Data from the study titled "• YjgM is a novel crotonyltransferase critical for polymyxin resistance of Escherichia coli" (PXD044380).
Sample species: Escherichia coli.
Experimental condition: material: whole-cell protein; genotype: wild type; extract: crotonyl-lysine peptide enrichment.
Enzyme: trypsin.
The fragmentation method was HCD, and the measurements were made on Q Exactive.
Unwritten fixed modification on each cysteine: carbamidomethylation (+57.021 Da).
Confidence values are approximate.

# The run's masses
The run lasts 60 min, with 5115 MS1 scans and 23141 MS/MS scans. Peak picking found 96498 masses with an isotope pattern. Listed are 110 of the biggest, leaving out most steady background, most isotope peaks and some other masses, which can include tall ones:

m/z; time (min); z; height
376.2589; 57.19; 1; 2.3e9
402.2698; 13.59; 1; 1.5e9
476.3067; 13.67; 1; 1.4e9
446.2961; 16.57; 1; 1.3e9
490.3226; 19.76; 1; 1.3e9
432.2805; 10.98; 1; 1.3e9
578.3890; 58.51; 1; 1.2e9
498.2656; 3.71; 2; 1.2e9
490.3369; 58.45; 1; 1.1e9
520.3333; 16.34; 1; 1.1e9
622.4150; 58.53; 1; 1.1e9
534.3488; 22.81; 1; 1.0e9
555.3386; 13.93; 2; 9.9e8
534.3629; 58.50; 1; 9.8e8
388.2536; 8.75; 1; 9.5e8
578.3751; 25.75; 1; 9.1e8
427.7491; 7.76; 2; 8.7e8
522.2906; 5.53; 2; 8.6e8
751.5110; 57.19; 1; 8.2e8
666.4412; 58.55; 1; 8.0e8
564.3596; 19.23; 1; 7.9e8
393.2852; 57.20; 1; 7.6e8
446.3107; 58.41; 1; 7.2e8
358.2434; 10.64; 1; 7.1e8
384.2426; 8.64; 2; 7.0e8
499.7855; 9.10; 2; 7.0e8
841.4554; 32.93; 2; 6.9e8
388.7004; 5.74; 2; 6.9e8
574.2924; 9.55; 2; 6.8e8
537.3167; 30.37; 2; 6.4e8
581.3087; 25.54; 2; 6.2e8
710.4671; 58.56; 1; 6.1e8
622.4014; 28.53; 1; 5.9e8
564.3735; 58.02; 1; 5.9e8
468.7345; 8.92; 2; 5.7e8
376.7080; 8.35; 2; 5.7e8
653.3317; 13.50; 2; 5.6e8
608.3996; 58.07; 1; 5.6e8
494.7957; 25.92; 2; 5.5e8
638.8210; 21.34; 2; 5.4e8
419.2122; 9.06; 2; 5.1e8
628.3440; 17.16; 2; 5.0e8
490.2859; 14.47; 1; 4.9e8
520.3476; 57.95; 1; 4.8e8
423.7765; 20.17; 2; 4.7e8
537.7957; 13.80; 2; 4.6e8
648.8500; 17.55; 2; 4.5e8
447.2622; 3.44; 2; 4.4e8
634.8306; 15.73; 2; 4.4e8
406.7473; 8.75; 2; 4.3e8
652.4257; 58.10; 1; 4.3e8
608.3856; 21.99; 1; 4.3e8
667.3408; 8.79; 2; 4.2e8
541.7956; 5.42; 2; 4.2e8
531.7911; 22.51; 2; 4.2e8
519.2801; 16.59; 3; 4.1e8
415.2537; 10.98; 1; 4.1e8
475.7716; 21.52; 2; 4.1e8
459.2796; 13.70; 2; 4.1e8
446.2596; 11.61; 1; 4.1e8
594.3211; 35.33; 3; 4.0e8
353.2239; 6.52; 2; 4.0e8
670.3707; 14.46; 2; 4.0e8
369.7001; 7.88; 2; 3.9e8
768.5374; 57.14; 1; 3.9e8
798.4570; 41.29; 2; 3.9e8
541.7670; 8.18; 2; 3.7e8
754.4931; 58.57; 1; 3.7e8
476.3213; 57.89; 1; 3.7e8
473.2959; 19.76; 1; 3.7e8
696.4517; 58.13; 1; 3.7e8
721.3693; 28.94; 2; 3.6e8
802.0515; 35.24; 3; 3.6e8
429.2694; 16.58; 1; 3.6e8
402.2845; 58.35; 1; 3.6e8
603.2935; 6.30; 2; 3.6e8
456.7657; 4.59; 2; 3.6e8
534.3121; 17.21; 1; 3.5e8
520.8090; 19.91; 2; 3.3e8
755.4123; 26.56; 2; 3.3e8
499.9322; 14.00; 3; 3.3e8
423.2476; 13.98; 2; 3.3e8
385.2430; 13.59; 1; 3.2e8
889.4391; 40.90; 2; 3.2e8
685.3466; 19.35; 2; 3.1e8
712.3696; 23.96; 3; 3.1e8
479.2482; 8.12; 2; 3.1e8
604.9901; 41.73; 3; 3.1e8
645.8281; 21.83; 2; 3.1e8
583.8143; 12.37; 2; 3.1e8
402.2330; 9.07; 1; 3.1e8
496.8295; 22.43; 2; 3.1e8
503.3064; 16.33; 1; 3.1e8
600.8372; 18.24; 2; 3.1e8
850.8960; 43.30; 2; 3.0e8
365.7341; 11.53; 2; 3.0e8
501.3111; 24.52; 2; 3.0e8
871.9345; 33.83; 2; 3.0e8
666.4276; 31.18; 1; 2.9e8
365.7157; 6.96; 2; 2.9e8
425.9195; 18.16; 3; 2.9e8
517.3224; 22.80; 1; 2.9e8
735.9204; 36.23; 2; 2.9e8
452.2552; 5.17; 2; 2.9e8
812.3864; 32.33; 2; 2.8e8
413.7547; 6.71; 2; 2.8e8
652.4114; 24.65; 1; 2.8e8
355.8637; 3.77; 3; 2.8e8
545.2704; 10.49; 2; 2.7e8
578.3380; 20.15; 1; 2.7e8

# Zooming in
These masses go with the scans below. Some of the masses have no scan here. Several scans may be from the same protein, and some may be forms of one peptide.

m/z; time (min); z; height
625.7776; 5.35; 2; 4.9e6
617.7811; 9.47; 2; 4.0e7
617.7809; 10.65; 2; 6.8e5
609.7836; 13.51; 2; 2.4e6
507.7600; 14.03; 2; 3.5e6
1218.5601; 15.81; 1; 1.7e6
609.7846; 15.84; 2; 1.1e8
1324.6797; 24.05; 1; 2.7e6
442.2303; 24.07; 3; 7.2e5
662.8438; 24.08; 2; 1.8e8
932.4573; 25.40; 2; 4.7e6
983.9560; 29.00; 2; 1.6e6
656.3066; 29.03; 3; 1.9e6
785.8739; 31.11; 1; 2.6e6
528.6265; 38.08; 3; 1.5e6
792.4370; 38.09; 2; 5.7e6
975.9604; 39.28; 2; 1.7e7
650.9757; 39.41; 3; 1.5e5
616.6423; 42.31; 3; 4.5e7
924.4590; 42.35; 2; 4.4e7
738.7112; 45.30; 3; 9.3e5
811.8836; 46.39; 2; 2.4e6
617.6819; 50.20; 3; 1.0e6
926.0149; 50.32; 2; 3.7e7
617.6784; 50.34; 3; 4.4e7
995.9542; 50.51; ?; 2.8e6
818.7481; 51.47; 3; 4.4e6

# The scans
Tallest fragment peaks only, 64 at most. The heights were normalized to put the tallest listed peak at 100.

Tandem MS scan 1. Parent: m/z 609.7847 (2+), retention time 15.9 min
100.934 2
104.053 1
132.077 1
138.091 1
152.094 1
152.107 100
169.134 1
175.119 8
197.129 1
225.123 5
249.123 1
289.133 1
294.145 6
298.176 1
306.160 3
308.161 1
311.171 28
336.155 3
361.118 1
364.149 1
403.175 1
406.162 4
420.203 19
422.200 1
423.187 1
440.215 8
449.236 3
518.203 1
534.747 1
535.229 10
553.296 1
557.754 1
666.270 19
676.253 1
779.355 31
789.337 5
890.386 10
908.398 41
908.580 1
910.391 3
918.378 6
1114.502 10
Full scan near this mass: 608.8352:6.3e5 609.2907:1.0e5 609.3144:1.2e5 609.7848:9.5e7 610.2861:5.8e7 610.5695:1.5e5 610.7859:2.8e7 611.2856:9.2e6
Annotation: 104.053 [immonium M], 175.119 [y1], 289.133 [y2-NH3], 294.145 [b2-NH3], 306.160 [y2], 311.171 [b2], 361.118 [internal MDN], 403.175 [y3-NH3], 420.203 [y3], 422.200 [b3-H2O], 423.187 [b3-NH3], 440.215 [b3], 518.203 [y4-NH3], 535.229 [y4], 553.296 [b4], 666.270 [y5], 779.355 [y6], 890.386 [y7-H2O], 908.398 [y7]
Match: NK[+68.0262]ELMDNMR
Chance of being right: 99%
Not ruled out: none
From: Trigger factor (tig, P0A851)

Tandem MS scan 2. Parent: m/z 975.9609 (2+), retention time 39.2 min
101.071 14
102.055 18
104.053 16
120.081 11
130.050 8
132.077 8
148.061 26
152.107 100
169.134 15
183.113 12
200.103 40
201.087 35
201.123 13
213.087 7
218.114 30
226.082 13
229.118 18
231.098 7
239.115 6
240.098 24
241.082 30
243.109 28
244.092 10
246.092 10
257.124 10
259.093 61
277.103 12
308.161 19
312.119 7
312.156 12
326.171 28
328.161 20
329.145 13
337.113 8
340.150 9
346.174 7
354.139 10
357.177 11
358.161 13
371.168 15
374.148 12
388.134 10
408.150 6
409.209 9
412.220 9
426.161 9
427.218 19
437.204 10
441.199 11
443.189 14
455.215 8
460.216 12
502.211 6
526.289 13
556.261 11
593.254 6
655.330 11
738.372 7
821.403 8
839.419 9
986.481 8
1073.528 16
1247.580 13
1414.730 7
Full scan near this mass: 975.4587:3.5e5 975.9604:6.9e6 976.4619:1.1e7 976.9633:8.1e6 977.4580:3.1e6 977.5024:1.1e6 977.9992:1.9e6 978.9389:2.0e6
Annotation: 101.071 [immonium Q], 102.055 [immonium E], 104.053 [immonium M], 120.081 [immonium F], 183.113 [b2-H2O], 200.103 [y2-H2O], 201.087 [y2-NH3], 201.123 [b2], 218.114 [y2], 312.156 [b3-H2O], 328.161 [y3-H2O], 329.145 [y3-NH3], 346.174 [y3], 357.177 [internal NEL], 371.168 [internal NQQ], 374.148 [internal MNQ], 409.209 [internal TEK[+68.0262]-H2O], 427.218 [internal TEK[+68.0262]], 437.204 [internal EK[+68.0262]E-H2O], 443.189 [y4-NH3], 455.215 [internal EK[+68.0262]E], 460.216 [y4], 502.211 [internal MNQQ], 526.289 [b4], 556.261 [internal TEK[+68.0262]E], 655.330 [b5], 738.372 [b6-H2O], 839.419 [b7-H2O], 986.481 [b8-H2O], 1247.580 [b10]
Match: VTEK[+68.0262]ETTFNELMNQQA
Chance of being right: 90%
Not ruled out: none
From: Trigger factor (tig, P0A851)

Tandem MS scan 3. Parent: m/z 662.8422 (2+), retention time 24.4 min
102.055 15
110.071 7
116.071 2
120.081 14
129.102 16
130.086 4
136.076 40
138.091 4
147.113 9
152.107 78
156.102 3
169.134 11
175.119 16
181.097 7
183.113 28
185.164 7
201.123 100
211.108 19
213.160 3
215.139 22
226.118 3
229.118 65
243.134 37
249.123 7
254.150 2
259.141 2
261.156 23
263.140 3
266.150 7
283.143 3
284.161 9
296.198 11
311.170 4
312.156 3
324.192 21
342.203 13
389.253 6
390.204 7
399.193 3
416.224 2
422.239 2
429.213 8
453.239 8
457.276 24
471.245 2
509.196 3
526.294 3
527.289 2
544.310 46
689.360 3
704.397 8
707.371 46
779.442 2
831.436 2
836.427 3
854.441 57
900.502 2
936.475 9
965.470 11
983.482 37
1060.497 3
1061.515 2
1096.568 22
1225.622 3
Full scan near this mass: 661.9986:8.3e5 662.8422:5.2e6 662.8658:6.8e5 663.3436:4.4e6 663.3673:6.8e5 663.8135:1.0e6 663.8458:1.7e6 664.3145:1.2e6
Annotation: 102.055 [a1], 120.081 [immonium F], 129.102 [y1-H2O], 130.086 [y1-NH3], 136.076 [immonium Y], 147.113 [y1], 185.164 [internal VI-CO], 201.123 [a2], 211.108 [b2-H2O], 213.160 [internal VI], 215.139 [internal IE-CO], 229.118 [b2], 243.134 [internal IE], 261.156 [y2], 266.150 [internal SK[+68.0262]-H2O], 284.161 [internal SK[+68.0262]], 311.170 [internal K[+68.0262]N], 324.192 [b3-H2O], 342.203 [b3], 390.204 [internal IEF], 453.239 [b4-H2O], 457.276 [y3], 471.245 [b4], 526.294 [y4-H2O], 544.310 [y4], 689.360 [y5-H2O], 707.371 [y5], 836.427 [y6-H2O], 854.441 [y6], 965.470 [y7-H2O], 983.482 [y7], 1096.568 [y8]
Match: EVIEFYSK[+68.0262]NK
Chance of being right: 99%
Not ruled out: none
From: Trigger factor (tig, P0A851)

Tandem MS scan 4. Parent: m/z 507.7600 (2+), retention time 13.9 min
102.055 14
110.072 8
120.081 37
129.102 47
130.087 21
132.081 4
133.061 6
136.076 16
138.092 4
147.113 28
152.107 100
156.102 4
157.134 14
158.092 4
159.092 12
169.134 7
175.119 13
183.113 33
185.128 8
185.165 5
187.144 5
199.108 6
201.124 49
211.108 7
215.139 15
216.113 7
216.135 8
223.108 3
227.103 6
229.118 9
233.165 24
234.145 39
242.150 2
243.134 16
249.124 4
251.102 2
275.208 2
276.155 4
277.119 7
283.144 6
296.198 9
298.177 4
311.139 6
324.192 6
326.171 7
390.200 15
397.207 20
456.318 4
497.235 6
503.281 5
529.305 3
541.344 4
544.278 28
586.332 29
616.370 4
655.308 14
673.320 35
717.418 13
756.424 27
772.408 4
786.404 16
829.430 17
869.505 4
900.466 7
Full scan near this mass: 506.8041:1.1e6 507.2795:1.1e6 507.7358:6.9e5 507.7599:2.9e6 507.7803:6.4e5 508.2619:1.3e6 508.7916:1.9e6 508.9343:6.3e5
Compared with scan 3, the neutral mass is about 310.16 Da lighter. Shared peaks include scan 3's b2 and y1. Shifted by that mass: that scan's y4 to 234.145 (y2 here), y5 to 397.207 (y3 here), y6 to 544.278 (y4 here), y7 to 673.320 (y5 here), y8 to 786.404 (y6 here).
Annotation: 102.055 [a1], 120.081 [immonium F], 129.102 [y1-H2O], 130.087 [y1-NH3], 136.076 [immonium Y], 147.113 [y1], 201.124 [a2], 211.108 [b2-H2O], 216.135 [y2-H2O], 229.118 [b2], 234.145 [y2], 324.192 [b3-H2O], 390.200 [internal IEF], 397.207 [y3], 544.278 [y4], 655.308 [y5-H2O], 673.320 [y5], 786.404 [y6]
Match: EVIEFYSK
Chance of being right: 98%
Not ruled out: none
From: Trigger factor (tig, P0A851)

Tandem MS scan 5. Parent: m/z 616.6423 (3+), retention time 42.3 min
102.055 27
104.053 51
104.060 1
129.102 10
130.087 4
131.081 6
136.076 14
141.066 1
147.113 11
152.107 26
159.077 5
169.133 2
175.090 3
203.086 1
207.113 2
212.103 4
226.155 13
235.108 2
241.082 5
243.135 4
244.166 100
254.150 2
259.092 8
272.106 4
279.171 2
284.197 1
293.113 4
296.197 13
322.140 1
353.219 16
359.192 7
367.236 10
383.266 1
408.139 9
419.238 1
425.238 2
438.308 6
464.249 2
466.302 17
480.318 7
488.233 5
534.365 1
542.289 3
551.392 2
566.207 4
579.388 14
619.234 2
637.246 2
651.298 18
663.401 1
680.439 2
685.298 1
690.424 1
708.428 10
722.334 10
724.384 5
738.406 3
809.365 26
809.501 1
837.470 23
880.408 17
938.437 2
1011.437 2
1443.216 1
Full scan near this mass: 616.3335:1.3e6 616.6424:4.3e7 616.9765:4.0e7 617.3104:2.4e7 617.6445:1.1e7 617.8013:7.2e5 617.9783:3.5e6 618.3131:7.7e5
Annotation: 102.055 [immonium E], 104.053 [immonium M], 129.102 [y1-H2O], 130.087 [y1-NH3], 131.081 [internal AS-CO], 136.076 [immonium Y], 141.066 [internal AS-H2O], 147.113 [y1], 159.077 [internal AS], 175.090 [internal MA-CO], 203.086 [internal MA], 207.113 [internal AY-CO], 226.155 [y2-H2O], 235.108 [internal AY], 241.082 [internal EE-H2O], 243.135 [internal IE], 244.166 [y2], 254.150 [internal K[+68.0262]G], 259.092 [internal EE], 279.171 [b2-NH3], 284.197 [internal GLI], 293.113 [internal YE], 296.197 [b2], 322.140 [internal SAY], 353.219 [b3], 359.192 [y3], 367.236 [internal K[+68.0262]GL], 408.139 [internal YED], 419.238 [b7^2], 438.308 [a4], 466.302 [b4], 480.318 [internal K[+68.0262]GLI], 488.233 [y4], 551.392 [a5], 579.388 [b5], 651.298 [y5], 680.439 [a6], 690.424 [b6-H2O], 708.428 [b6], 722.334 [y6], 809.365 [y7], 837.470 [b7], 880.408 [y8], 1011.437 [y9]
Match: VK[+68.0262]GLIEEMASAYEDPK
Chance of being right: 99%
Not ruled out: none
From: Trigger factor (tig, P0A851)

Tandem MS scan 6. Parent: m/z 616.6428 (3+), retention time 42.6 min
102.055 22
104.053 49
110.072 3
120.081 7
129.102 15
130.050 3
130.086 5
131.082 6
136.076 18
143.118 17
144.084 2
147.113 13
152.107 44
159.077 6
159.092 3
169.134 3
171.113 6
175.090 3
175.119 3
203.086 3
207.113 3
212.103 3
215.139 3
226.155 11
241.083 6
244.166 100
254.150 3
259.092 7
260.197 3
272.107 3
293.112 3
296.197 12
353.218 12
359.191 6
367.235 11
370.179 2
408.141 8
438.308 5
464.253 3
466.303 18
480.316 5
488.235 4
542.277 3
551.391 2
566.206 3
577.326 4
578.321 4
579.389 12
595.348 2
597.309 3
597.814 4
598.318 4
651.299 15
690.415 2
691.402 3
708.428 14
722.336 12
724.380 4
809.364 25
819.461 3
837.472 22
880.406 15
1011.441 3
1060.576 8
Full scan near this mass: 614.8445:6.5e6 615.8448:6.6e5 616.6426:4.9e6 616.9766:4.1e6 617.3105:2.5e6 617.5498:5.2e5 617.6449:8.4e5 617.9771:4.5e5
The same precursor as scan 5 and at about the same time. Shared peaks include that scan's y2, y3, y4, y5, y6, y7, y8 and y9.
Annotation: 102.055 [immonium E], 104.053 [immonium M], 129.102 [y1-H2O], 130.086 [y1-NH3], 131.082 [internal AS-CO], 136.076 [immonium Y], 143.118 [internal GL-CO], 147.113 [y1], 159.077 [internal AS], 171.113 [internal GL], 175.090 [internal MA-CO], 203.086 [internal MA], 226.155 [y2-H2O], 241.083 [internal EE-H2O], 244.166 [y2], 254.150 [internal K[+68.0262]G], 259.092 [internal EE], 293.112 [internal YE], 296.197 [b2], 353.218 [b3], 359.191 [y3], 367.235 [internal K[+68.0262]GL], 408.141 [internal YED], 438.308 [a4], 466.303 [b4], 480.316 [internal K[+68.0262]GLI], 488.235 [y4], 551.391 [a5], 579.389 [b5], 651.299 [y5], 690.415 [b6-H2O], 691.402 [b6-NH3], 708.428 [b6], 722.336 [y6], 809.364 [y7], 819.461 [b7-H2O], 837.472 [b7], 880.406 [y8], 1011.441 [y9]
Match: VK[+68.0262]GLIEEMASAYEDPK
Chance of being right: 99%
Not ruled out: none
From: Trigger factor (tig, P0A851)

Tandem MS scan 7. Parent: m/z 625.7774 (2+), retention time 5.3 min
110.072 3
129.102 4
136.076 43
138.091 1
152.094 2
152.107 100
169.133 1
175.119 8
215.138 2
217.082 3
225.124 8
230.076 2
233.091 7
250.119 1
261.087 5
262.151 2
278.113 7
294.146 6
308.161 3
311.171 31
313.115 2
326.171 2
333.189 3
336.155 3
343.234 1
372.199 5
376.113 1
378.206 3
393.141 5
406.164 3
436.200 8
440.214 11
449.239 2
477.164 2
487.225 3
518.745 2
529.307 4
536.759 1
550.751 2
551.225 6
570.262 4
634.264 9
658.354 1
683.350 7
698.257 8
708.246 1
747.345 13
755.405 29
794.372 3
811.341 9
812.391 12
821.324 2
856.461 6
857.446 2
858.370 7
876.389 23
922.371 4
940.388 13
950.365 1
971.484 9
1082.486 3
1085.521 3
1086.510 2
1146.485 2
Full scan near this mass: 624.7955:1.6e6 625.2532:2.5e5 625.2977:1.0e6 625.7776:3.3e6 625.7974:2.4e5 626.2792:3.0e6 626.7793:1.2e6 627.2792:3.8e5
Against scan 1, this peptide measures about 31.99 Da heavier. The peaks in common include that scan's b2, b3 and y1. Shifted by that mass: that scan's y5 to 698.257, y6 to 811.341, y7 to 940.388.
Annotation: 175.119 [y1], 294.146 [b2-NH3], 311.171 [b2], 372.199 [y3-CH4SO], 436.200 [y3], 440.214 [b3], 487.225 [y4-CH4SO], 551.225 [y4], 634.264 [y5-CH4SO], 698.257 [y5], 747.345 [y6-CH4SO], 811.341 [y6], 876.389 [y7-CH4SO], 922.371 [y7-H2O], 940.388 [y7]
Match: NK[+68.0262]ELM[+15.9949]DNM[+15.9949]R
Chance of being right: 99%
Not ruled out: none
From: Trigger factor (tig, P0A851)

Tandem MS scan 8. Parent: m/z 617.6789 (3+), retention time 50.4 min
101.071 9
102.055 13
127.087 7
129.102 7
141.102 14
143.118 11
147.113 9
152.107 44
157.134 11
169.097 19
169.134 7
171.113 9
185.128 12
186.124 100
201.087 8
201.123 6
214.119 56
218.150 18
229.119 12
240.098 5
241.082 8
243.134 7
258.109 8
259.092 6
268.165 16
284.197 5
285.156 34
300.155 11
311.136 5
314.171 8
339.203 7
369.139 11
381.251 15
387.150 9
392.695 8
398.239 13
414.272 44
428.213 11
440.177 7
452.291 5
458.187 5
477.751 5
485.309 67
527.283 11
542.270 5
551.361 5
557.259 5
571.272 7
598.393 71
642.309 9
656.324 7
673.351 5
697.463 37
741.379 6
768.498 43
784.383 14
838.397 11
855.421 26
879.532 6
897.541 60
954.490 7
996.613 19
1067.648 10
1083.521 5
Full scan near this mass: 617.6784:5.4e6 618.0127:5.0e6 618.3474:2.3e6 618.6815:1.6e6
Annotation: 101.071 [immonium Q], 102.055 [immonium E], 129.102 [y1-H2O], 143.118 [internal VA-CO], 147.113 [y1], 157.134 [internal AL-CO], 171.113 [internal VA], 185.128 [internal AL], 186.124 [a2], 201.087 [internal EA], 201.123 [y2-NH3], 214.119 [b2], 218.150 [y2], 229.119 [internal VE], 240.098 [internal EQ-H2O], 241.082 [internal EE-H2O], 243.134 [internal LE], 258.109 [internal EQ], 259.092 [internal EE], 268.165 [internal AK[+68.0262]], 284.197 [internal VAL], 285.156 [b3], 300.155 [internal AVE], 314.171 [internal ALE], 339.203 [internal AK[+68.0262]A], 369.139 [internal EEQ-H2O], 381.251 [internal LAK[+68.0262]], 387.150 [internal EEQ], 398.239 [b4], 414.272 [y3], 428.213 [internal EQAV], 458.187 [internal EEQA], 485.309 [y4], 527.283 [b5], 598.393 [y5], 656.324 [b6], 697.463 [y6], 768.498 [y7], 784.383 [b7], 838.397 [b8-NH3], 855.421 [b8], 879.532 [y8-H2O], 897.541 [y8], 954.490 [b9], 996.613 [y9], 1067.648 [y10]
Match: NVALEEQAVEAVLAK[+68.0262]AK
Chance of being right: 99%
Not ruled out: none
From: Trigger factor (tig, P0A851)

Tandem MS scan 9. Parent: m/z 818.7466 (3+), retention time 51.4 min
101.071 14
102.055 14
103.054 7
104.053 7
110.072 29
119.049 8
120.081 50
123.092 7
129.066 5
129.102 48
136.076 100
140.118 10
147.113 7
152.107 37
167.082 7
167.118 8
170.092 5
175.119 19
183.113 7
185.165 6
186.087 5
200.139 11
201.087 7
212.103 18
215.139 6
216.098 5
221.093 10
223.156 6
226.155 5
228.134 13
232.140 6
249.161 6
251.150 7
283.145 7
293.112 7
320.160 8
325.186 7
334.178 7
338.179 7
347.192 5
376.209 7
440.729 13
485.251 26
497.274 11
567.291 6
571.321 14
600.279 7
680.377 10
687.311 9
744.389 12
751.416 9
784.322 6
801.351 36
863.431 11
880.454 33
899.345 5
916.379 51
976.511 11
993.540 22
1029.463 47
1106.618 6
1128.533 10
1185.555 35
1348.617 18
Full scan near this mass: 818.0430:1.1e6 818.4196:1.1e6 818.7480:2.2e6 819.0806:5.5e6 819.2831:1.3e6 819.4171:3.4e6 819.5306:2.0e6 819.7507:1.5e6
Annotation: 101.071 [immonium Q], 102.055 [immonium E], 120.081 [immonium F], 136.076 [immonium Y], 175.119 [y1], 200.139 [a2], 201.087 [internal AE], 221.093 [internal YG], 228.134 [b2], 320.160 [internal YGV], 325.186 [internal QK[+68.0262]], 334.178 [internal LYG], 338.179 [y2], 376.209 [b6^2], 440.729 [b7^2], 485.251 [y3], 497.274 [b8^2], 567.291 [internal NQQK[+68.0262]], 600.279 [y4], 680.377 [b5], 687.311 [y5], 751.416 [b6], 784.322 [y6-NH3], 801.351 [y6], 863.431 [b7-NH3], 880.454 [b7], 916.379 [y7], 976.511 [b8-NH3], 993.540 [b8], 1029.463 [y8], 1106.618 [b9], 1128.533 [y9], 1185.555 [y10], 1348.617 [y11]
Match: INQQK[+68.0262]AELLYGVIDNSDFYR
Chance of being right: 99%
Not ruled out: none
From: Phosphoserine aminotransferase (serC, Q8XEA7)

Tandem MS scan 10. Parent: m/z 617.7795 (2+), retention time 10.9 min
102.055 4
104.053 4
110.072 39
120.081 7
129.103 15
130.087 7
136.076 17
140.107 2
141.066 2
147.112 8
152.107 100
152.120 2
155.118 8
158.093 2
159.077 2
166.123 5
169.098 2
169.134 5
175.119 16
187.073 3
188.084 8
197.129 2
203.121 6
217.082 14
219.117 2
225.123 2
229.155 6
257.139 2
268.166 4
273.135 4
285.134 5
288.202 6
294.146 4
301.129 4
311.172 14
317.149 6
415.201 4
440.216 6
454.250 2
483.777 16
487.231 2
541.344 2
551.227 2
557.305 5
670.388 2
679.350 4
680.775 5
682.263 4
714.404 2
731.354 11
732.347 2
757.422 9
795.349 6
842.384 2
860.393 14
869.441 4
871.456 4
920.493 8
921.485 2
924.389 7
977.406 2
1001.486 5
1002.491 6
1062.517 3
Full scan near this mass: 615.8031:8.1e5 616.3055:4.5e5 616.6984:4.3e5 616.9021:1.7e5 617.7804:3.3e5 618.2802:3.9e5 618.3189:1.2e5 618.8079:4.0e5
Compared with scan 7, the neutral mass is about 16.00 Da lighter. Shared peaks include scan 7's b2, b3, y1 and y4. Moved by the same mass: that scan's y5 to 682.263, y6 to 795.349, y7 to 924.389.
Annotation: 102.055 [immonium E], 104.053 [immonium M], 158.093 [y1-NH3], 175.119 [y1], 294.146 [b2-NH3], 311.172 [b2], 440.216 [b3], 551.227 [y4], 682.263 [y5], 731.354 [y6-CH4SO], 795.349 [y6], 860.393 [y7-CH4SO], 924.389 [y7]
Match: NK[+68.0262]ELMDNM[+15.9949]R
Chance of being right: 70%
Not ruled out: NK[+68.0262]ELM[+15.9949]DNMR [15%]
From: Trigger factor (tig, P0A851)

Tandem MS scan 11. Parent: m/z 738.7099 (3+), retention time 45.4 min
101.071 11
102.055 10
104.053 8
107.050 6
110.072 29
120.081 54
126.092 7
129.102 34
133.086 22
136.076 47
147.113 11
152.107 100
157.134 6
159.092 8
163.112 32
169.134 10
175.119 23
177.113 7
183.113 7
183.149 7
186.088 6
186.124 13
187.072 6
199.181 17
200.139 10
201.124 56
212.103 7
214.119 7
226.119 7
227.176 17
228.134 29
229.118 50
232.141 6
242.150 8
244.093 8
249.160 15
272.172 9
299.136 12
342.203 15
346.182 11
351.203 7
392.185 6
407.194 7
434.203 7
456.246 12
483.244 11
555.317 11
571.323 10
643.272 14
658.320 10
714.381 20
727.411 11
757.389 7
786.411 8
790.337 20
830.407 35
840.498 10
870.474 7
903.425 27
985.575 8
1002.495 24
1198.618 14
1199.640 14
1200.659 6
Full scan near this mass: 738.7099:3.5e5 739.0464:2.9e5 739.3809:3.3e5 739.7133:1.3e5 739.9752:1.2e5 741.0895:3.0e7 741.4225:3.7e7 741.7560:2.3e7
Annotation: 110.072 [immonium H], 120.081 [immonium F], 136.076 [immonium Y], 175.119 [y1], 186.124 [internal NV-CO], 199.181 [internal LL-CO], 200.139 [internal LN-CO], 201.124 [a2], 214.119 [internal NV], 227.176 [internal LL], 228.134 [internal LN], 229.118 [b2], 232.141 [y2], 299.136 [internal PSN], 342.203 [b3], 346.182 [y4], 456.246 [b4], 483.244 [y5], 555.317 [b5], 643.272 [y6], 658.320 [internal PSNYK[+68.0262]], 757.389 [internal PSNYK[+68.0262]V], 790.337 [y7], 830.407 [y14^2], 903.425 [y8], 1002.495 [y9], 1198.618 [y10]
Match: DLLNVPSNYK[+68.0262]VLFCHGGGR
Chance of being right: 99%
Not ruled out: none
From: Phosphoserine aminotransferase (serC, Q8XEA7)

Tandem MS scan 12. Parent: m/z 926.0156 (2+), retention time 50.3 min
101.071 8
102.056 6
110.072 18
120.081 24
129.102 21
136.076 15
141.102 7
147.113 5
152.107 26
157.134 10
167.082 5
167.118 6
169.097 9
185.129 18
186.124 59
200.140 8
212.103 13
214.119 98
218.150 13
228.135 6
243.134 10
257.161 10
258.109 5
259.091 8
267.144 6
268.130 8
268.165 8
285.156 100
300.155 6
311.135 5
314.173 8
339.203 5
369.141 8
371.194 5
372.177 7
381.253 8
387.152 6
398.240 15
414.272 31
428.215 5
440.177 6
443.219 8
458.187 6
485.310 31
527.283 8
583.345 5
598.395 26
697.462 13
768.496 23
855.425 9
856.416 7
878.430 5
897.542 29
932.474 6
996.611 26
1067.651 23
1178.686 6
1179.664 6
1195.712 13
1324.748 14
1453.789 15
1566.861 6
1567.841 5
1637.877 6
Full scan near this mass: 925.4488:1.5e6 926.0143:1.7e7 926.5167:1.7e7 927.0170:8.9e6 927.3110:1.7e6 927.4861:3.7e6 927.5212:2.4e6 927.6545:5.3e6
Same neutral mass as scan 8, at another charge and at about the same time. The peaks in common include that scan's y3, y4, y5, y6, y7, y8, y9 and y10.
Annotation: 101.071 [immonium Q], 102.056 [immonium E], 129.102 [y1-H2O], 147.113 [y1], 157.134 [internal AL-CO], 185.129 [internal AL], 186.124 [a2], 200.140 [y2-H2O], 214.119 [b2], 218.150 [y2], 243.134 [internal LE], 257.161 [a3], 258.109 [internal EQ], 259.091 [internal EE], 267.144 [b3-H2O], 268.130 [b3-NH3], 268.165 [internal AK[+68.0262]], 285.156 [b3], 300.155 [internal AVE], 314.173 [internal ALE], 339.203 [internal AK[+68.0262]A], 369.141 [internal EEQ-H2O], 371.194 [internal AVEA], 372.177 [internal LEE], 381.253 [internal LAK[+68.0262]], 387.152 [internal EEQ], 398.240 [b4], 414.272 [y3], 428.215 [internal EQAV], 458.187 [internal EEQA], 485.310 [y4], 527.283 [b5], 598.395 [y5], 697.462 [y6], 768.496 [y7], 855.425 [b8], 897.542 [y8], 996.611 [y9], 1067.651 [y10], 1178.686 [y11-NH3], 1195.712 [y11], 1324.748 [y12], 1453.789 [y13]
Match: NVALEEQAVEAVLAK[+68.0262]AK
Chance of being right: 99%
Not ruled out: none
From: Trigger factor (tig, P0A851)

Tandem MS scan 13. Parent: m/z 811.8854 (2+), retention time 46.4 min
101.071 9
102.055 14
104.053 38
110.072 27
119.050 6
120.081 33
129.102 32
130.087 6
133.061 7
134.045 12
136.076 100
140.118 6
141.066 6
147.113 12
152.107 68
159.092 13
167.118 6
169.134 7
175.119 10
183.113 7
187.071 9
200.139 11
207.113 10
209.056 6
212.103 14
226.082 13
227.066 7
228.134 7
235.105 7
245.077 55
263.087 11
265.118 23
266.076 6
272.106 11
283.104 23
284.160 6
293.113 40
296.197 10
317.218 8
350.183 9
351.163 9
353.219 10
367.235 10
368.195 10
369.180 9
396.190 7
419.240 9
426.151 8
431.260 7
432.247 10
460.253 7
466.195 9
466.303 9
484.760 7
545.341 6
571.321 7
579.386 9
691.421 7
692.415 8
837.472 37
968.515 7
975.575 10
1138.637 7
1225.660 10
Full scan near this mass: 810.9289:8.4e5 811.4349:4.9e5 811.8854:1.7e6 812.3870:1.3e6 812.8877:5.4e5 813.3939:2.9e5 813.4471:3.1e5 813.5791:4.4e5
Against scan 5, the neutral mass is about 225.15 Da lighter. Recurring here: that scan's b2, b3, b4, b5, b7 and b7^2. Shifted by that mass: scan 5's y3 to 134.045 (y1 here), y4 to 263.087 (y2 here), y5 to 426.151 (y3 here).
Annotation: 102.055 [immonium E], 104.053 [immonium M], 134.045 [y1], 136.076 [immonium Y], 245.077 [y2-H2O], 263.087 [y2], 296.197 [b2], 353.219 [b3], 367.235 [internal K[+68.0262]GL], 419.240 [b7^2], 426.151 [y3], 466.303 [b4], 484.760 [b8^2], 579.386 [b5], 837.472 [b7], 968.515 [b8]
Match: VK[+68.0262]GLIEEMASAYED
Chance of being right: 90%
Not ruled out: none
From: Trigger factor (tig, P0A851)

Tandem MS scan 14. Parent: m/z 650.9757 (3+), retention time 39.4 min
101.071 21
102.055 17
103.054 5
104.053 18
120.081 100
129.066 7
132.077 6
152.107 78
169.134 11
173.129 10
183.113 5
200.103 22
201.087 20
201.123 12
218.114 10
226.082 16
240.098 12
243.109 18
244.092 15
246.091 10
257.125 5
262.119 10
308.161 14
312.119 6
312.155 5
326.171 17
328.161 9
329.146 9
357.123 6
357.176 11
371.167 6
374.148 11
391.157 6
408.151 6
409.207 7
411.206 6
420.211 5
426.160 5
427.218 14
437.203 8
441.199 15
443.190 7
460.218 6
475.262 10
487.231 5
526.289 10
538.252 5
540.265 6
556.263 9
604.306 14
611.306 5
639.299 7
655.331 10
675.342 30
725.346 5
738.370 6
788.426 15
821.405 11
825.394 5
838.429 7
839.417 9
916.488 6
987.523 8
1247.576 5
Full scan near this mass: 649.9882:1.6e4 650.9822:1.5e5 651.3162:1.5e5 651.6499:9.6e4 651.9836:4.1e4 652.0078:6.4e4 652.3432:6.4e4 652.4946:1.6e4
Same neutral mass as scan 2, at another charge and at about the same time. Shared peaks include scan 2's b2, b4, b5, b10, y2 and y4.
Annotation: 101.071 [immonium Q], 102.055 [immonium E], 104.053 [immonium M], 120.081 [immonium F], 173.129 [a2], 183.113 [b2-H2O], 200.103 [y2-H2O], 201.087 [y2-NH3], 201.123 [b2], 218.114 [y2], 312.155 [b3-H2O], 328.161 [y3-H2O], 329.146 [y3-NH3], 357.176 [internal NEL], 371.167 [internal NQQ], 374.148 [internal MNQ], 409.207 [internal TEK[+68.0262]-H2O], 420.211 [b7-H2O^2], 427.218 [internal TEK[+68.0262]], 443.190 [y4-NH3], 460.218 [y4], 487.231 [internal LMNQ], 526.289 [b4], 556.263 [internal TEK[+68.0262]E], 655.331 [b5], 738.370 [b6-H2O], 839.417 [b7-H2O], 1247.576 [b10]
Match: VTEK[+68.0262]ETTFNELMNQQA
Chance of being right: 90%
Not ruled out: none
From: Trigger factor (tig, P0A851)

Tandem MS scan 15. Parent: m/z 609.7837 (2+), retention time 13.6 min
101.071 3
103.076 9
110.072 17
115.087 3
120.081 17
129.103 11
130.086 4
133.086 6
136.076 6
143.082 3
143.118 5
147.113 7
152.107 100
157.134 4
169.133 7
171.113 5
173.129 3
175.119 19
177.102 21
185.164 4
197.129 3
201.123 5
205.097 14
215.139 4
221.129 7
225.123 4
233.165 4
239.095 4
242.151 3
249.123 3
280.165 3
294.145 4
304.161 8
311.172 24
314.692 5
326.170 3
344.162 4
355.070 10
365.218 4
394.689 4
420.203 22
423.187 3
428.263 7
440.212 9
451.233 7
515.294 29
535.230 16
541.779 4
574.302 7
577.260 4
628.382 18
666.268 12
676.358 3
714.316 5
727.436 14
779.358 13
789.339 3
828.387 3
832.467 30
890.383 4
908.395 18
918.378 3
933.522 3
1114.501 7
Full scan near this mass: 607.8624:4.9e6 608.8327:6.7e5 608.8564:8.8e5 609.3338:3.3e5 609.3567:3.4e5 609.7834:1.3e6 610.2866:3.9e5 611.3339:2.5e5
Same precursor as scan 1, but 2 min earlier. The peaks in common include scan 1's b2, b3, y1, y3, y4, y5, y6 and y7.
Annotation: 175.119 [y1], 294.145 [b2-NH3], 311.172 [b2], 420.203 [y3], 423.187 [b3-NH3], 440.212 [b3], 535.230 [y4], 666.268 [y5], 779.358 [y6], 890.383 [y7-H2O], 908.395 [y7]
Match: NK[+68.0262]ELMDNMR
Chance of being right: 99%
Not ruled out: none
From: Trigger factor (tig, P0A851)

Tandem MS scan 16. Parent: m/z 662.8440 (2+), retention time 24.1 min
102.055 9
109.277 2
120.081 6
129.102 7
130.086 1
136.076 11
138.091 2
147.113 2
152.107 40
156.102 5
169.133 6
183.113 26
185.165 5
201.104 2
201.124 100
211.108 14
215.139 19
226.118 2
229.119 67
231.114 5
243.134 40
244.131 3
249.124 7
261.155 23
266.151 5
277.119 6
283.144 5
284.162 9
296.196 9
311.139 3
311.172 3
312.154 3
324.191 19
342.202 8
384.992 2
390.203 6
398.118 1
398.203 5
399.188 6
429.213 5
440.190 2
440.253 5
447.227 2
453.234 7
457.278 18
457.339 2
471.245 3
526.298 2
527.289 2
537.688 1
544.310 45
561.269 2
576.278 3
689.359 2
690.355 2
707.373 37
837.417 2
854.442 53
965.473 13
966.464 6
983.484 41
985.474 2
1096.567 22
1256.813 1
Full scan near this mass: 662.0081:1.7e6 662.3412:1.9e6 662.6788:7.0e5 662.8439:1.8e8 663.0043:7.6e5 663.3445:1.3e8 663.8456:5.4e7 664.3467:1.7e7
The same precursor as scan 3 and at about the same time. The peaks in common include that scan's y1, y2, y3, y4, y5, y6, y7 and y8.
Annotation: 102.055 [a1], 120.081 [immonium F], 129.102 [y1-H2O], 130.086 [y1-NH3], 136.076 [immonium Y], 147.113 [y1], 201.124 [a2], 211.108 [b2-H2O], 215.139 [internal IE-CO], 229.119 [b2], 243.134 [internal IE], 244.131 [y2-NH3], 249.124 [internal EF-CO], 261.155 [y2], 266.151 [internal SK[+68.0262]-H2O], 277.119 [internal EF], 283.144 [internal FY-CO], 284.162 [internal SK[+68.0262]], 311.139 [internal FY], 311.172 [internal K[+68.0262]N], 324.191 [b3-H2O], 342.202 [b3], 390.203 [internal IEF], 398.203 [internal SK[+68.0262]N], 429.213 [internal YSK[+68.0262]-H2O], 440.253 [y3-NH3], 447.227 [internal YSK[+68.0262]], 453.234 [b4-H2O], 457.278 [y3], 471.245 [b4], 526.298 [y4-H2O], 544.310 [y4], 561.269 [internal YSK[+68.0262]N], 689.359 [y5-H2O], 707.373 [y5], 837.417 [y6-NH3], 854.442 [y6], 965.473 [y7-H2O], 966.464 [y7-NH3], 983.484 [y7], 1096.567 [y8]
Match: EVIEFYSK[+68.0262]NK
Chance of being right: 99%
Not ruled out: none
From: Trigger factor (tig, P0A851)

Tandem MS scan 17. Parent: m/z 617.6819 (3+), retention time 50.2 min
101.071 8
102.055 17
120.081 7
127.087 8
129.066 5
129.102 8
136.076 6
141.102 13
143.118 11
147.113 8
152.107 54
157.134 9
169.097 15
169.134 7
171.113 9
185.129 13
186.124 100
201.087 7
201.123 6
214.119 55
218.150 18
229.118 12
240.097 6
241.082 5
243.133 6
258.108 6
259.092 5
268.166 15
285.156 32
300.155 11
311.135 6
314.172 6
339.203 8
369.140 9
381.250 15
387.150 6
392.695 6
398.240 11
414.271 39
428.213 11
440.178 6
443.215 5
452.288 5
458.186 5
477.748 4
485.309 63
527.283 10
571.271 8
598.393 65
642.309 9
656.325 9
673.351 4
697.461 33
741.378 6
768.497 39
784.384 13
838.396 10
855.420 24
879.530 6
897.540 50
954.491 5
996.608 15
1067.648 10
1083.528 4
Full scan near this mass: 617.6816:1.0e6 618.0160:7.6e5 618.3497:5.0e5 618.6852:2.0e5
The same neutral mass as scan 12, at another charge and at about the same time. The peaks in common include that scan's y3, y4, y5, y6, y7, y8, y9 and y10.
Annotation: 101.071 [immonium Q], 102.055 [immonium E], 129.102 [y1-H2O], 143.118 [internal VA-CO], 147.113 [y1], 157.134 [internal AL-CO], 171.113 [internal VA], 185.129 [internal AL], 186.124 [a2], 201.087 [internal EA], 201.123 [y2-NH3], 214.119 [b2], 218.150 [y2], 229.118 [internal VE], 240.097 [internal EQ-H2O], 241.082 [internal EE-H2O], 243.133 [internal LE], 258.108 [internal EQ], 259.092 [internal EE], 268.166 [internal AK[+68.0262]], 285.156 [b3], 300.155 [internal AVE], 314.172 [internal ALE], 339.203 [internal AK[+68.0262]A], 369.140 [internal EEQ-H2O], 381.250 [internal LAK[+68.0262]], 387.150 [internal EEQ], 398.240 [b4], 414.271 [y3], 428.213 [internal EQAV], 443.215 [internal ALEE], 452.288 [internal LAK[+68.0262]A], 458.186 [internal EEQA], 485.309 [y4], 527.283 [b5], 598.393 [y5], 656.325 [b6], 697.461 [y6], 768.497 [y7], 784.384 [b7], 838.396 [b8-NH3], 855.420 [b8], 879.530 [y8-H2O], 897.540 [y8], 954.491 [b9], 996.608 [y9], 1067.648 [y10], 1083.528 [b10]
Match: NVALEEQAVEAVLAK[+68.0262]AK
Chance of being right: 99%
Not ruled out: none
From: Trigger factor (tig, P0A851)

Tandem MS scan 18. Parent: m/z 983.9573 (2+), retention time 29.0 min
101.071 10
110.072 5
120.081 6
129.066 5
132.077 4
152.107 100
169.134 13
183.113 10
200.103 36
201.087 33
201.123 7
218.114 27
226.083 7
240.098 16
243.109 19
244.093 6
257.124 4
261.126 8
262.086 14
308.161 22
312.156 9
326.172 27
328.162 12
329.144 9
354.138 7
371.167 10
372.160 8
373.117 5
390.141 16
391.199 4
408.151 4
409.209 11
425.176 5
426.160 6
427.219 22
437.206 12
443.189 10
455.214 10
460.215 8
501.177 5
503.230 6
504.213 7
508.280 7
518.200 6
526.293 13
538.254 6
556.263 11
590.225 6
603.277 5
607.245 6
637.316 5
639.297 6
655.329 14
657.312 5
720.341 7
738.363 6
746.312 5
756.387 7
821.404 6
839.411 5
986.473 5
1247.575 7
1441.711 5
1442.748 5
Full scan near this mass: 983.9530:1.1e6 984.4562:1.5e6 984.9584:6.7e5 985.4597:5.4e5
Relative to scan 2, the neutral mass is about 15.99 Da heavier. Shared peaks include scan 2's b2, b4, b5, b10, y2 and y4.
Annotation: 101.071 [immonium Q], 120.081 [immonium F], 183.113 [b2-H2O], 200.103 [y2-H2O], 201.087 [y2-NH3], 201.123 [b2], 218.114 [y2], 312.156 [b3-H2O], 328.162 [y3-H2O], 329.144 [y3-NH3], 371.167 [internal NQQ], 390.141 [internal M[+15.9949]NQ], 409.209 [internal TEK[+68.0262]-H2O], 427.219 [internal TEK[+68.0262]], 437.206 [internal EK[+68.0262]E-H2O], 443.189 [y4-NH3], 455.214 [internal EK[+68.0262]E], 460.215 [y4], 503.230 [internal LM[+15.9949]NQ], 504.213 [internal NELM[+15.9949]], 508.280 [b4-H2O], 518.200 [internal M[+15.9949]NQQ], 526.293 [b4], 556.263 [internal TEK[+68.0262]E], 590.225 [y5-NH3], 607.245 [y5], 637.316 [b5-H2O], 655.329 [b5], 720.341 [y6], 738.363 [b6-H2O], 756.387 [b6], 839.411 [b7-H2O], 986.473 [b8-H2O], 1247.575 [b10]
Match: VTEK[+68.0262]ETTFNELM[+15.9949]NQQA
Chance of being right: 99%
Not ruled out: none
From: Trigger factor (tig, P0A851)

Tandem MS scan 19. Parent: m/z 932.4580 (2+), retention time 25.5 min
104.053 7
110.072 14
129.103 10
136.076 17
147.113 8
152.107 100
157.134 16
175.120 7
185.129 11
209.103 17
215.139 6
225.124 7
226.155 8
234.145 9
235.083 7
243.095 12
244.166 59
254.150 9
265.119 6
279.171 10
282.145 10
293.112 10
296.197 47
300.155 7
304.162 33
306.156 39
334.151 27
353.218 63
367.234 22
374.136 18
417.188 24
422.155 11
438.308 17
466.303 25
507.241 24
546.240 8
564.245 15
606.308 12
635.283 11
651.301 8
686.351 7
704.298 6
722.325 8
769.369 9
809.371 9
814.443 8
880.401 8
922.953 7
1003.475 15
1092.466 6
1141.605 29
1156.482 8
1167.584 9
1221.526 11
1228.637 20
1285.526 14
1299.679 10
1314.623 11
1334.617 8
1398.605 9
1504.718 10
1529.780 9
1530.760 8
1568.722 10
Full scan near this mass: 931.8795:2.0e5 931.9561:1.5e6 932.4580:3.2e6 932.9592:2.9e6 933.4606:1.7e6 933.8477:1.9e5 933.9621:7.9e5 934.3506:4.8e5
Compared with scan 6, the neutral mass is about 15.99 Da heavier. The peaks in common include scan 6's b2, b3, b4, y1, y2, y5, y7 and y8.
Annotation: 104.053 [immonium M], 129.103 [y1-H2O], 136.076 [immonium Y], 147.113 [y1], 226.155 [y2-H2O], 244.166 [y2], 279.171 [b2-NH3], 296.197 [b2], 353.218 [b3], 367.234 [internal K[+68.0262]GL], 438.308 [a4], 466.303 [b4], 651.301 [y5], 809.371 [y7], 880.401 [y8], 1156.482 [y10], 1221.526 [y11-CH4SO], 1285.526 [y11], 1334.617 [y12-CH4SO], 1398.605 [y12], 1504.718 [y14-CH4SO], 1568.722 [y14]
Match: VK[+68.0262]GLIEEM[+15.9949]ASAYEDPK
Chance of being right: 99%
Not ruled out: none
From: Trigger factor (tig, P0A851)

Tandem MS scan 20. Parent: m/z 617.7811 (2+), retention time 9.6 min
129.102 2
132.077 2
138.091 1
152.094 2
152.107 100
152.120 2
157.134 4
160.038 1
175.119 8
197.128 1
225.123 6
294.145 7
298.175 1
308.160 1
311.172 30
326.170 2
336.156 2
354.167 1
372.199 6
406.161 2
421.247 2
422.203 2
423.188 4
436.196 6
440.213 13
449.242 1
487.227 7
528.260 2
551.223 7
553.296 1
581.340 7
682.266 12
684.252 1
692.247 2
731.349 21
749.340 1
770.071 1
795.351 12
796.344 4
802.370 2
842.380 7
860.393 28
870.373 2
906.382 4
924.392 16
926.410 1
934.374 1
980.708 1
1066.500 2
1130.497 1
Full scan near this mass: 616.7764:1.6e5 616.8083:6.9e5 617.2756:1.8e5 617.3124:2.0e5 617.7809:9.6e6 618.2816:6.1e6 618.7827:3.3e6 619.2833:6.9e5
Against scan 7, this peptide measures about 15.99 Da lighter. The peaks in common include that scan's b2, b3, y1, y3 and y4. Moved by the same mass: scan 7's y5 to 682.266, y6 to 795.351, y7 to 924.392.
Annotation: 175.119 [y1], 294.145 [b2-NH3], 311.172 [b2], 372.199 [y3-CH4SO], 422.203 [b3-H2O], 423.188 [b3-NH3], 436.196 [y3], 440.213 [b3], 487.227 [y4-CH4SO], 551.223 [y4], 553.296 [b4], 682.266 [y5], 731.349 [y6-CH4SO], 795.351 [y6], 860.393 [y7-CH4SO], 906.382 [y7-H2O], 924.392 [y7]
Match: NK[+68.0262]ELMDNM[+15.9949]R
Chance of being right: 99%
Not ruled out: none
From: Trigger factor (tig, P0A851)

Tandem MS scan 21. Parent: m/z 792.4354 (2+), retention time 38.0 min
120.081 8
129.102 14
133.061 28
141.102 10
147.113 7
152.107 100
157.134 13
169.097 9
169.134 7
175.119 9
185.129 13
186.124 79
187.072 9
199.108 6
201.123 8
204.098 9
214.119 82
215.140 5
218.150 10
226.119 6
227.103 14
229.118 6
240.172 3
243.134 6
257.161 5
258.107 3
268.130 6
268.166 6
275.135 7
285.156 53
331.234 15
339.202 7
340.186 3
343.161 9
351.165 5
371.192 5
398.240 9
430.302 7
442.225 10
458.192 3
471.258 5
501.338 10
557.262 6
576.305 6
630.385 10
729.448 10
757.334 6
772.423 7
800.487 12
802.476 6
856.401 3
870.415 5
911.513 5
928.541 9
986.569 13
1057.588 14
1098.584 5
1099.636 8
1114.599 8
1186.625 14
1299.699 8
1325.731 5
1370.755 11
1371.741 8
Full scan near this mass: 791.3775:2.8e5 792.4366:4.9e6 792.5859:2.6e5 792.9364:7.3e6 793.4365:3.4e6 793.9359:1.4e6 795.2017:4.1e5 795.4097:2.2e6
Against scan 8, the neutral mass is about 267.16 Da lighter. The peaks in common include scan 8's b2, b3, b4, y1 and y2. Shifted by that mass: that scan's y5 to 331.234 (y3 here), y6 to 430.302 (y4 here), y7 to 501.338 (y5 here), y8 to 630.385 (y6 here), y9 to 729.448 (y7 here).
Annotation: 129.102 [y1-H2O], 147.113 [y1], 157.134 [internal AL-CO], 185.129 [internal AL], 186.124 [a2], 201.123 [y2-NH3], 214.119 [b2], 215.140 [internal LE-CO], 218.150 [y2], 229.118 [internal VE], 243.134 [internal LE], 257.161 [a3], 258.107 [internal EQ], 268.130 [b3-NH3], 285.156 [b3], 331.234 [y3], 371.192 [internal AVEA], 398.240 [b4], 430.302 [y4], 501.338 [y5], 630.385 [y6], 729.448 [y7], 800.487 [y8], 911.513 [y9-NH3], 928.541 [y9], 1057.588 [y10], 1186.625 [y11], 1370.755 [y13]
Match: NVALEEQAVEAVLAK
Chance of being right: 99%
Not ruled out: none
From: Trigger factor (tig, P0A851)

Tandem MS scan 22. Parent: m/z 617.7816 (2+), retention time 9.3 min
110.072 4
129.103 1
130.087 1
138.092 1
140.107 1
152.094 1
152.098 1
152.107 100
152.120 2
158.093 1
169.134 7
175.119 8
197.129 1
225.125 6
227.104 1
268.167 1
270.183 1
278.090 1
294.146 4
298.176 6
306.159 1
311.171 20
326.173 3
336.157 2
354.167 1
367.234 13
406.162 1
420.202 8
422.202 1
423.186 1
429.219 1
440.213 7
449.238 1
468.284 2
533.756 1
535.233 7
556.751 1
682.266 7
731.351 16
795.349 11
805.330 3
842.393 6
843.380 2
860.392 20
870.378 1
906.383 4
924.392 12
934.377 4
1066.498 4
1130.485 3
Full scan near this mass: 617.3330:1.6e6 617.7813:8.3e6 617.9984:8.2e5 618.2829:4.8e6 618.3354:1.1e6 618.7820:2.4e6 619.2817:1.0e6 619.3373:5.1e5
The same precursor as scan 20 and at about the same time. A modification may sit on another residue here, which would move the fragments between the two sites. Shared peaks include scan 20's b2, b3, y1, y5, y6 and y7.
Annotation: 158.093 [y1-NH3], 175.119 [y1], 294.146 [b2-NH3], 306.159 [y2], 311.171 [b2], 420.202 [y3], 422.202 [b3-H2O], 423.186 [b3-NH3], 440.213 [b3], 535.233 [y4], 682.266 [y5], 731.351 [y6-CH4SO], 795.349 [y6], 860.392 [y7-CH4SO], 906.383 [y7-H2O], 924.392 [y7]
Match: NK[+68.0262]ELM[+15.9949]DNMR
Chance of being right: 99%
Not ruled out: none
From: Trigger factor (tig, P0A851)

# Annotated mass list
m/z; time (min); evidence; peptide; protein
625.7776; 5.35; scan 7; NK[+68.0262]ELM[+15.9949]DNM[+15.9949]R; tig
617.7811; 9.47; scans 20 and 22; NK[+68.0262]ELM[+15.9949]DNMR; tig
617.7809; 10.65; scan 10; NK[+68.0262]ELMDNM[+15.9949]R (site uncertain); tig
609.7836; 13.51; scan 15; NK[+68.0262]ELMDNMR; tig
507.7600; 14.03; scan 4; EVIEFYSK; tig
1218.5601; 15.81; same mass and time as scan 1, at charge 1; NK[+68.0262]ELMDNMR; tig
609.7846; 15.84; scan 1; NK[+68.0262]ELMDNMR; tig
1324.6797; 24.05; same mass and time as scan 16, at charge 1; EVIEFYSK[+68.0262]NK; tig
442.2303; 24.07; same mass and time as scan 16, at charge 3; EVIEFYSK[+68.0262]NK; tig
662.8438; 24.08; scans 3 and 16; EVIEFYSK[+68.0262]NK; tig
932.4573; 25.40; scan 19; VK[+68.0262]GLIEEM[+15.9949]ASAYEDPK; tig
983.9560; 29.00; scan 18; VTEK[+68.0262]ETTFNELM[+15.9949]NQQA; tig
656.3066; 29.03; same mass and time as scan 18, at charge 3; VTEK[+68.0262]ETTFNELM[+15.9949]NQQA; tig
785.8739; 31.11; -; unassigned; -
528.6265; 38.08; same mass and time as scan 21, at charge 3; NVALEEQAVEAVLAK; tig
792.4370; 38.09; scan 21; NVALEEQAVEAVLAK; tig
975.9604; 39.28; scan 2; VTEK[+68.0262]ETTFNELMNQQA; tig
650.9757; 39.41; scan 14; VTEK[+68.0262]ETTFNELMNQQA; tig
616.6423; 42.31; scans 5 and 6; VK[+68.0262]GLIEEMASAYEDPK; tig
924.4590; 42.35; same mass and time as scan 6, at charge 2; VK[+68.0262]GLIEEMASAYEDPK; tig
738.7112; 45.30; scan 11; DLLNVPSNYK[+68.0262]VLFCHGGGR; serC
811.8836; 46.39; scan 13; VK[+68.0262]GLIEEMASAYED; tig
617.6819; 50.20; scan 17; NVALEEQAVEAVLAK[+68.0262]AK; tig
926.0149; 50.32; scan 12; NVALEEQAVEAVLAK[+68.0262]AK; tig
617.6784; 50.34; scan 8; NVALEEQAVEAVLAK[+68.0262]AK; tig
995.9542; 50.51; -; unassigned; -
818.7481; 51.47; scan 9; INQQK[+68.0262]AELLYGVIDNSDFYR; serC

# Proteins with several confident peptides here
- Scans 1, 2, 3, 4, 5, 6, 7, 8, 10, 12, 13, 14, 15, 16, 17, 18, 19, 20, 21 and 22: 8 peptides of Trigger factor (tig, P0A851). These scans cover residues 367-432 of its 432 residues.
- Scans 9 and 11: 2 peptides of Phosphoserine aminotransferase (serC, Q8XEA7). These scans cover residues 59-77 and 268-287 of its 362 residues.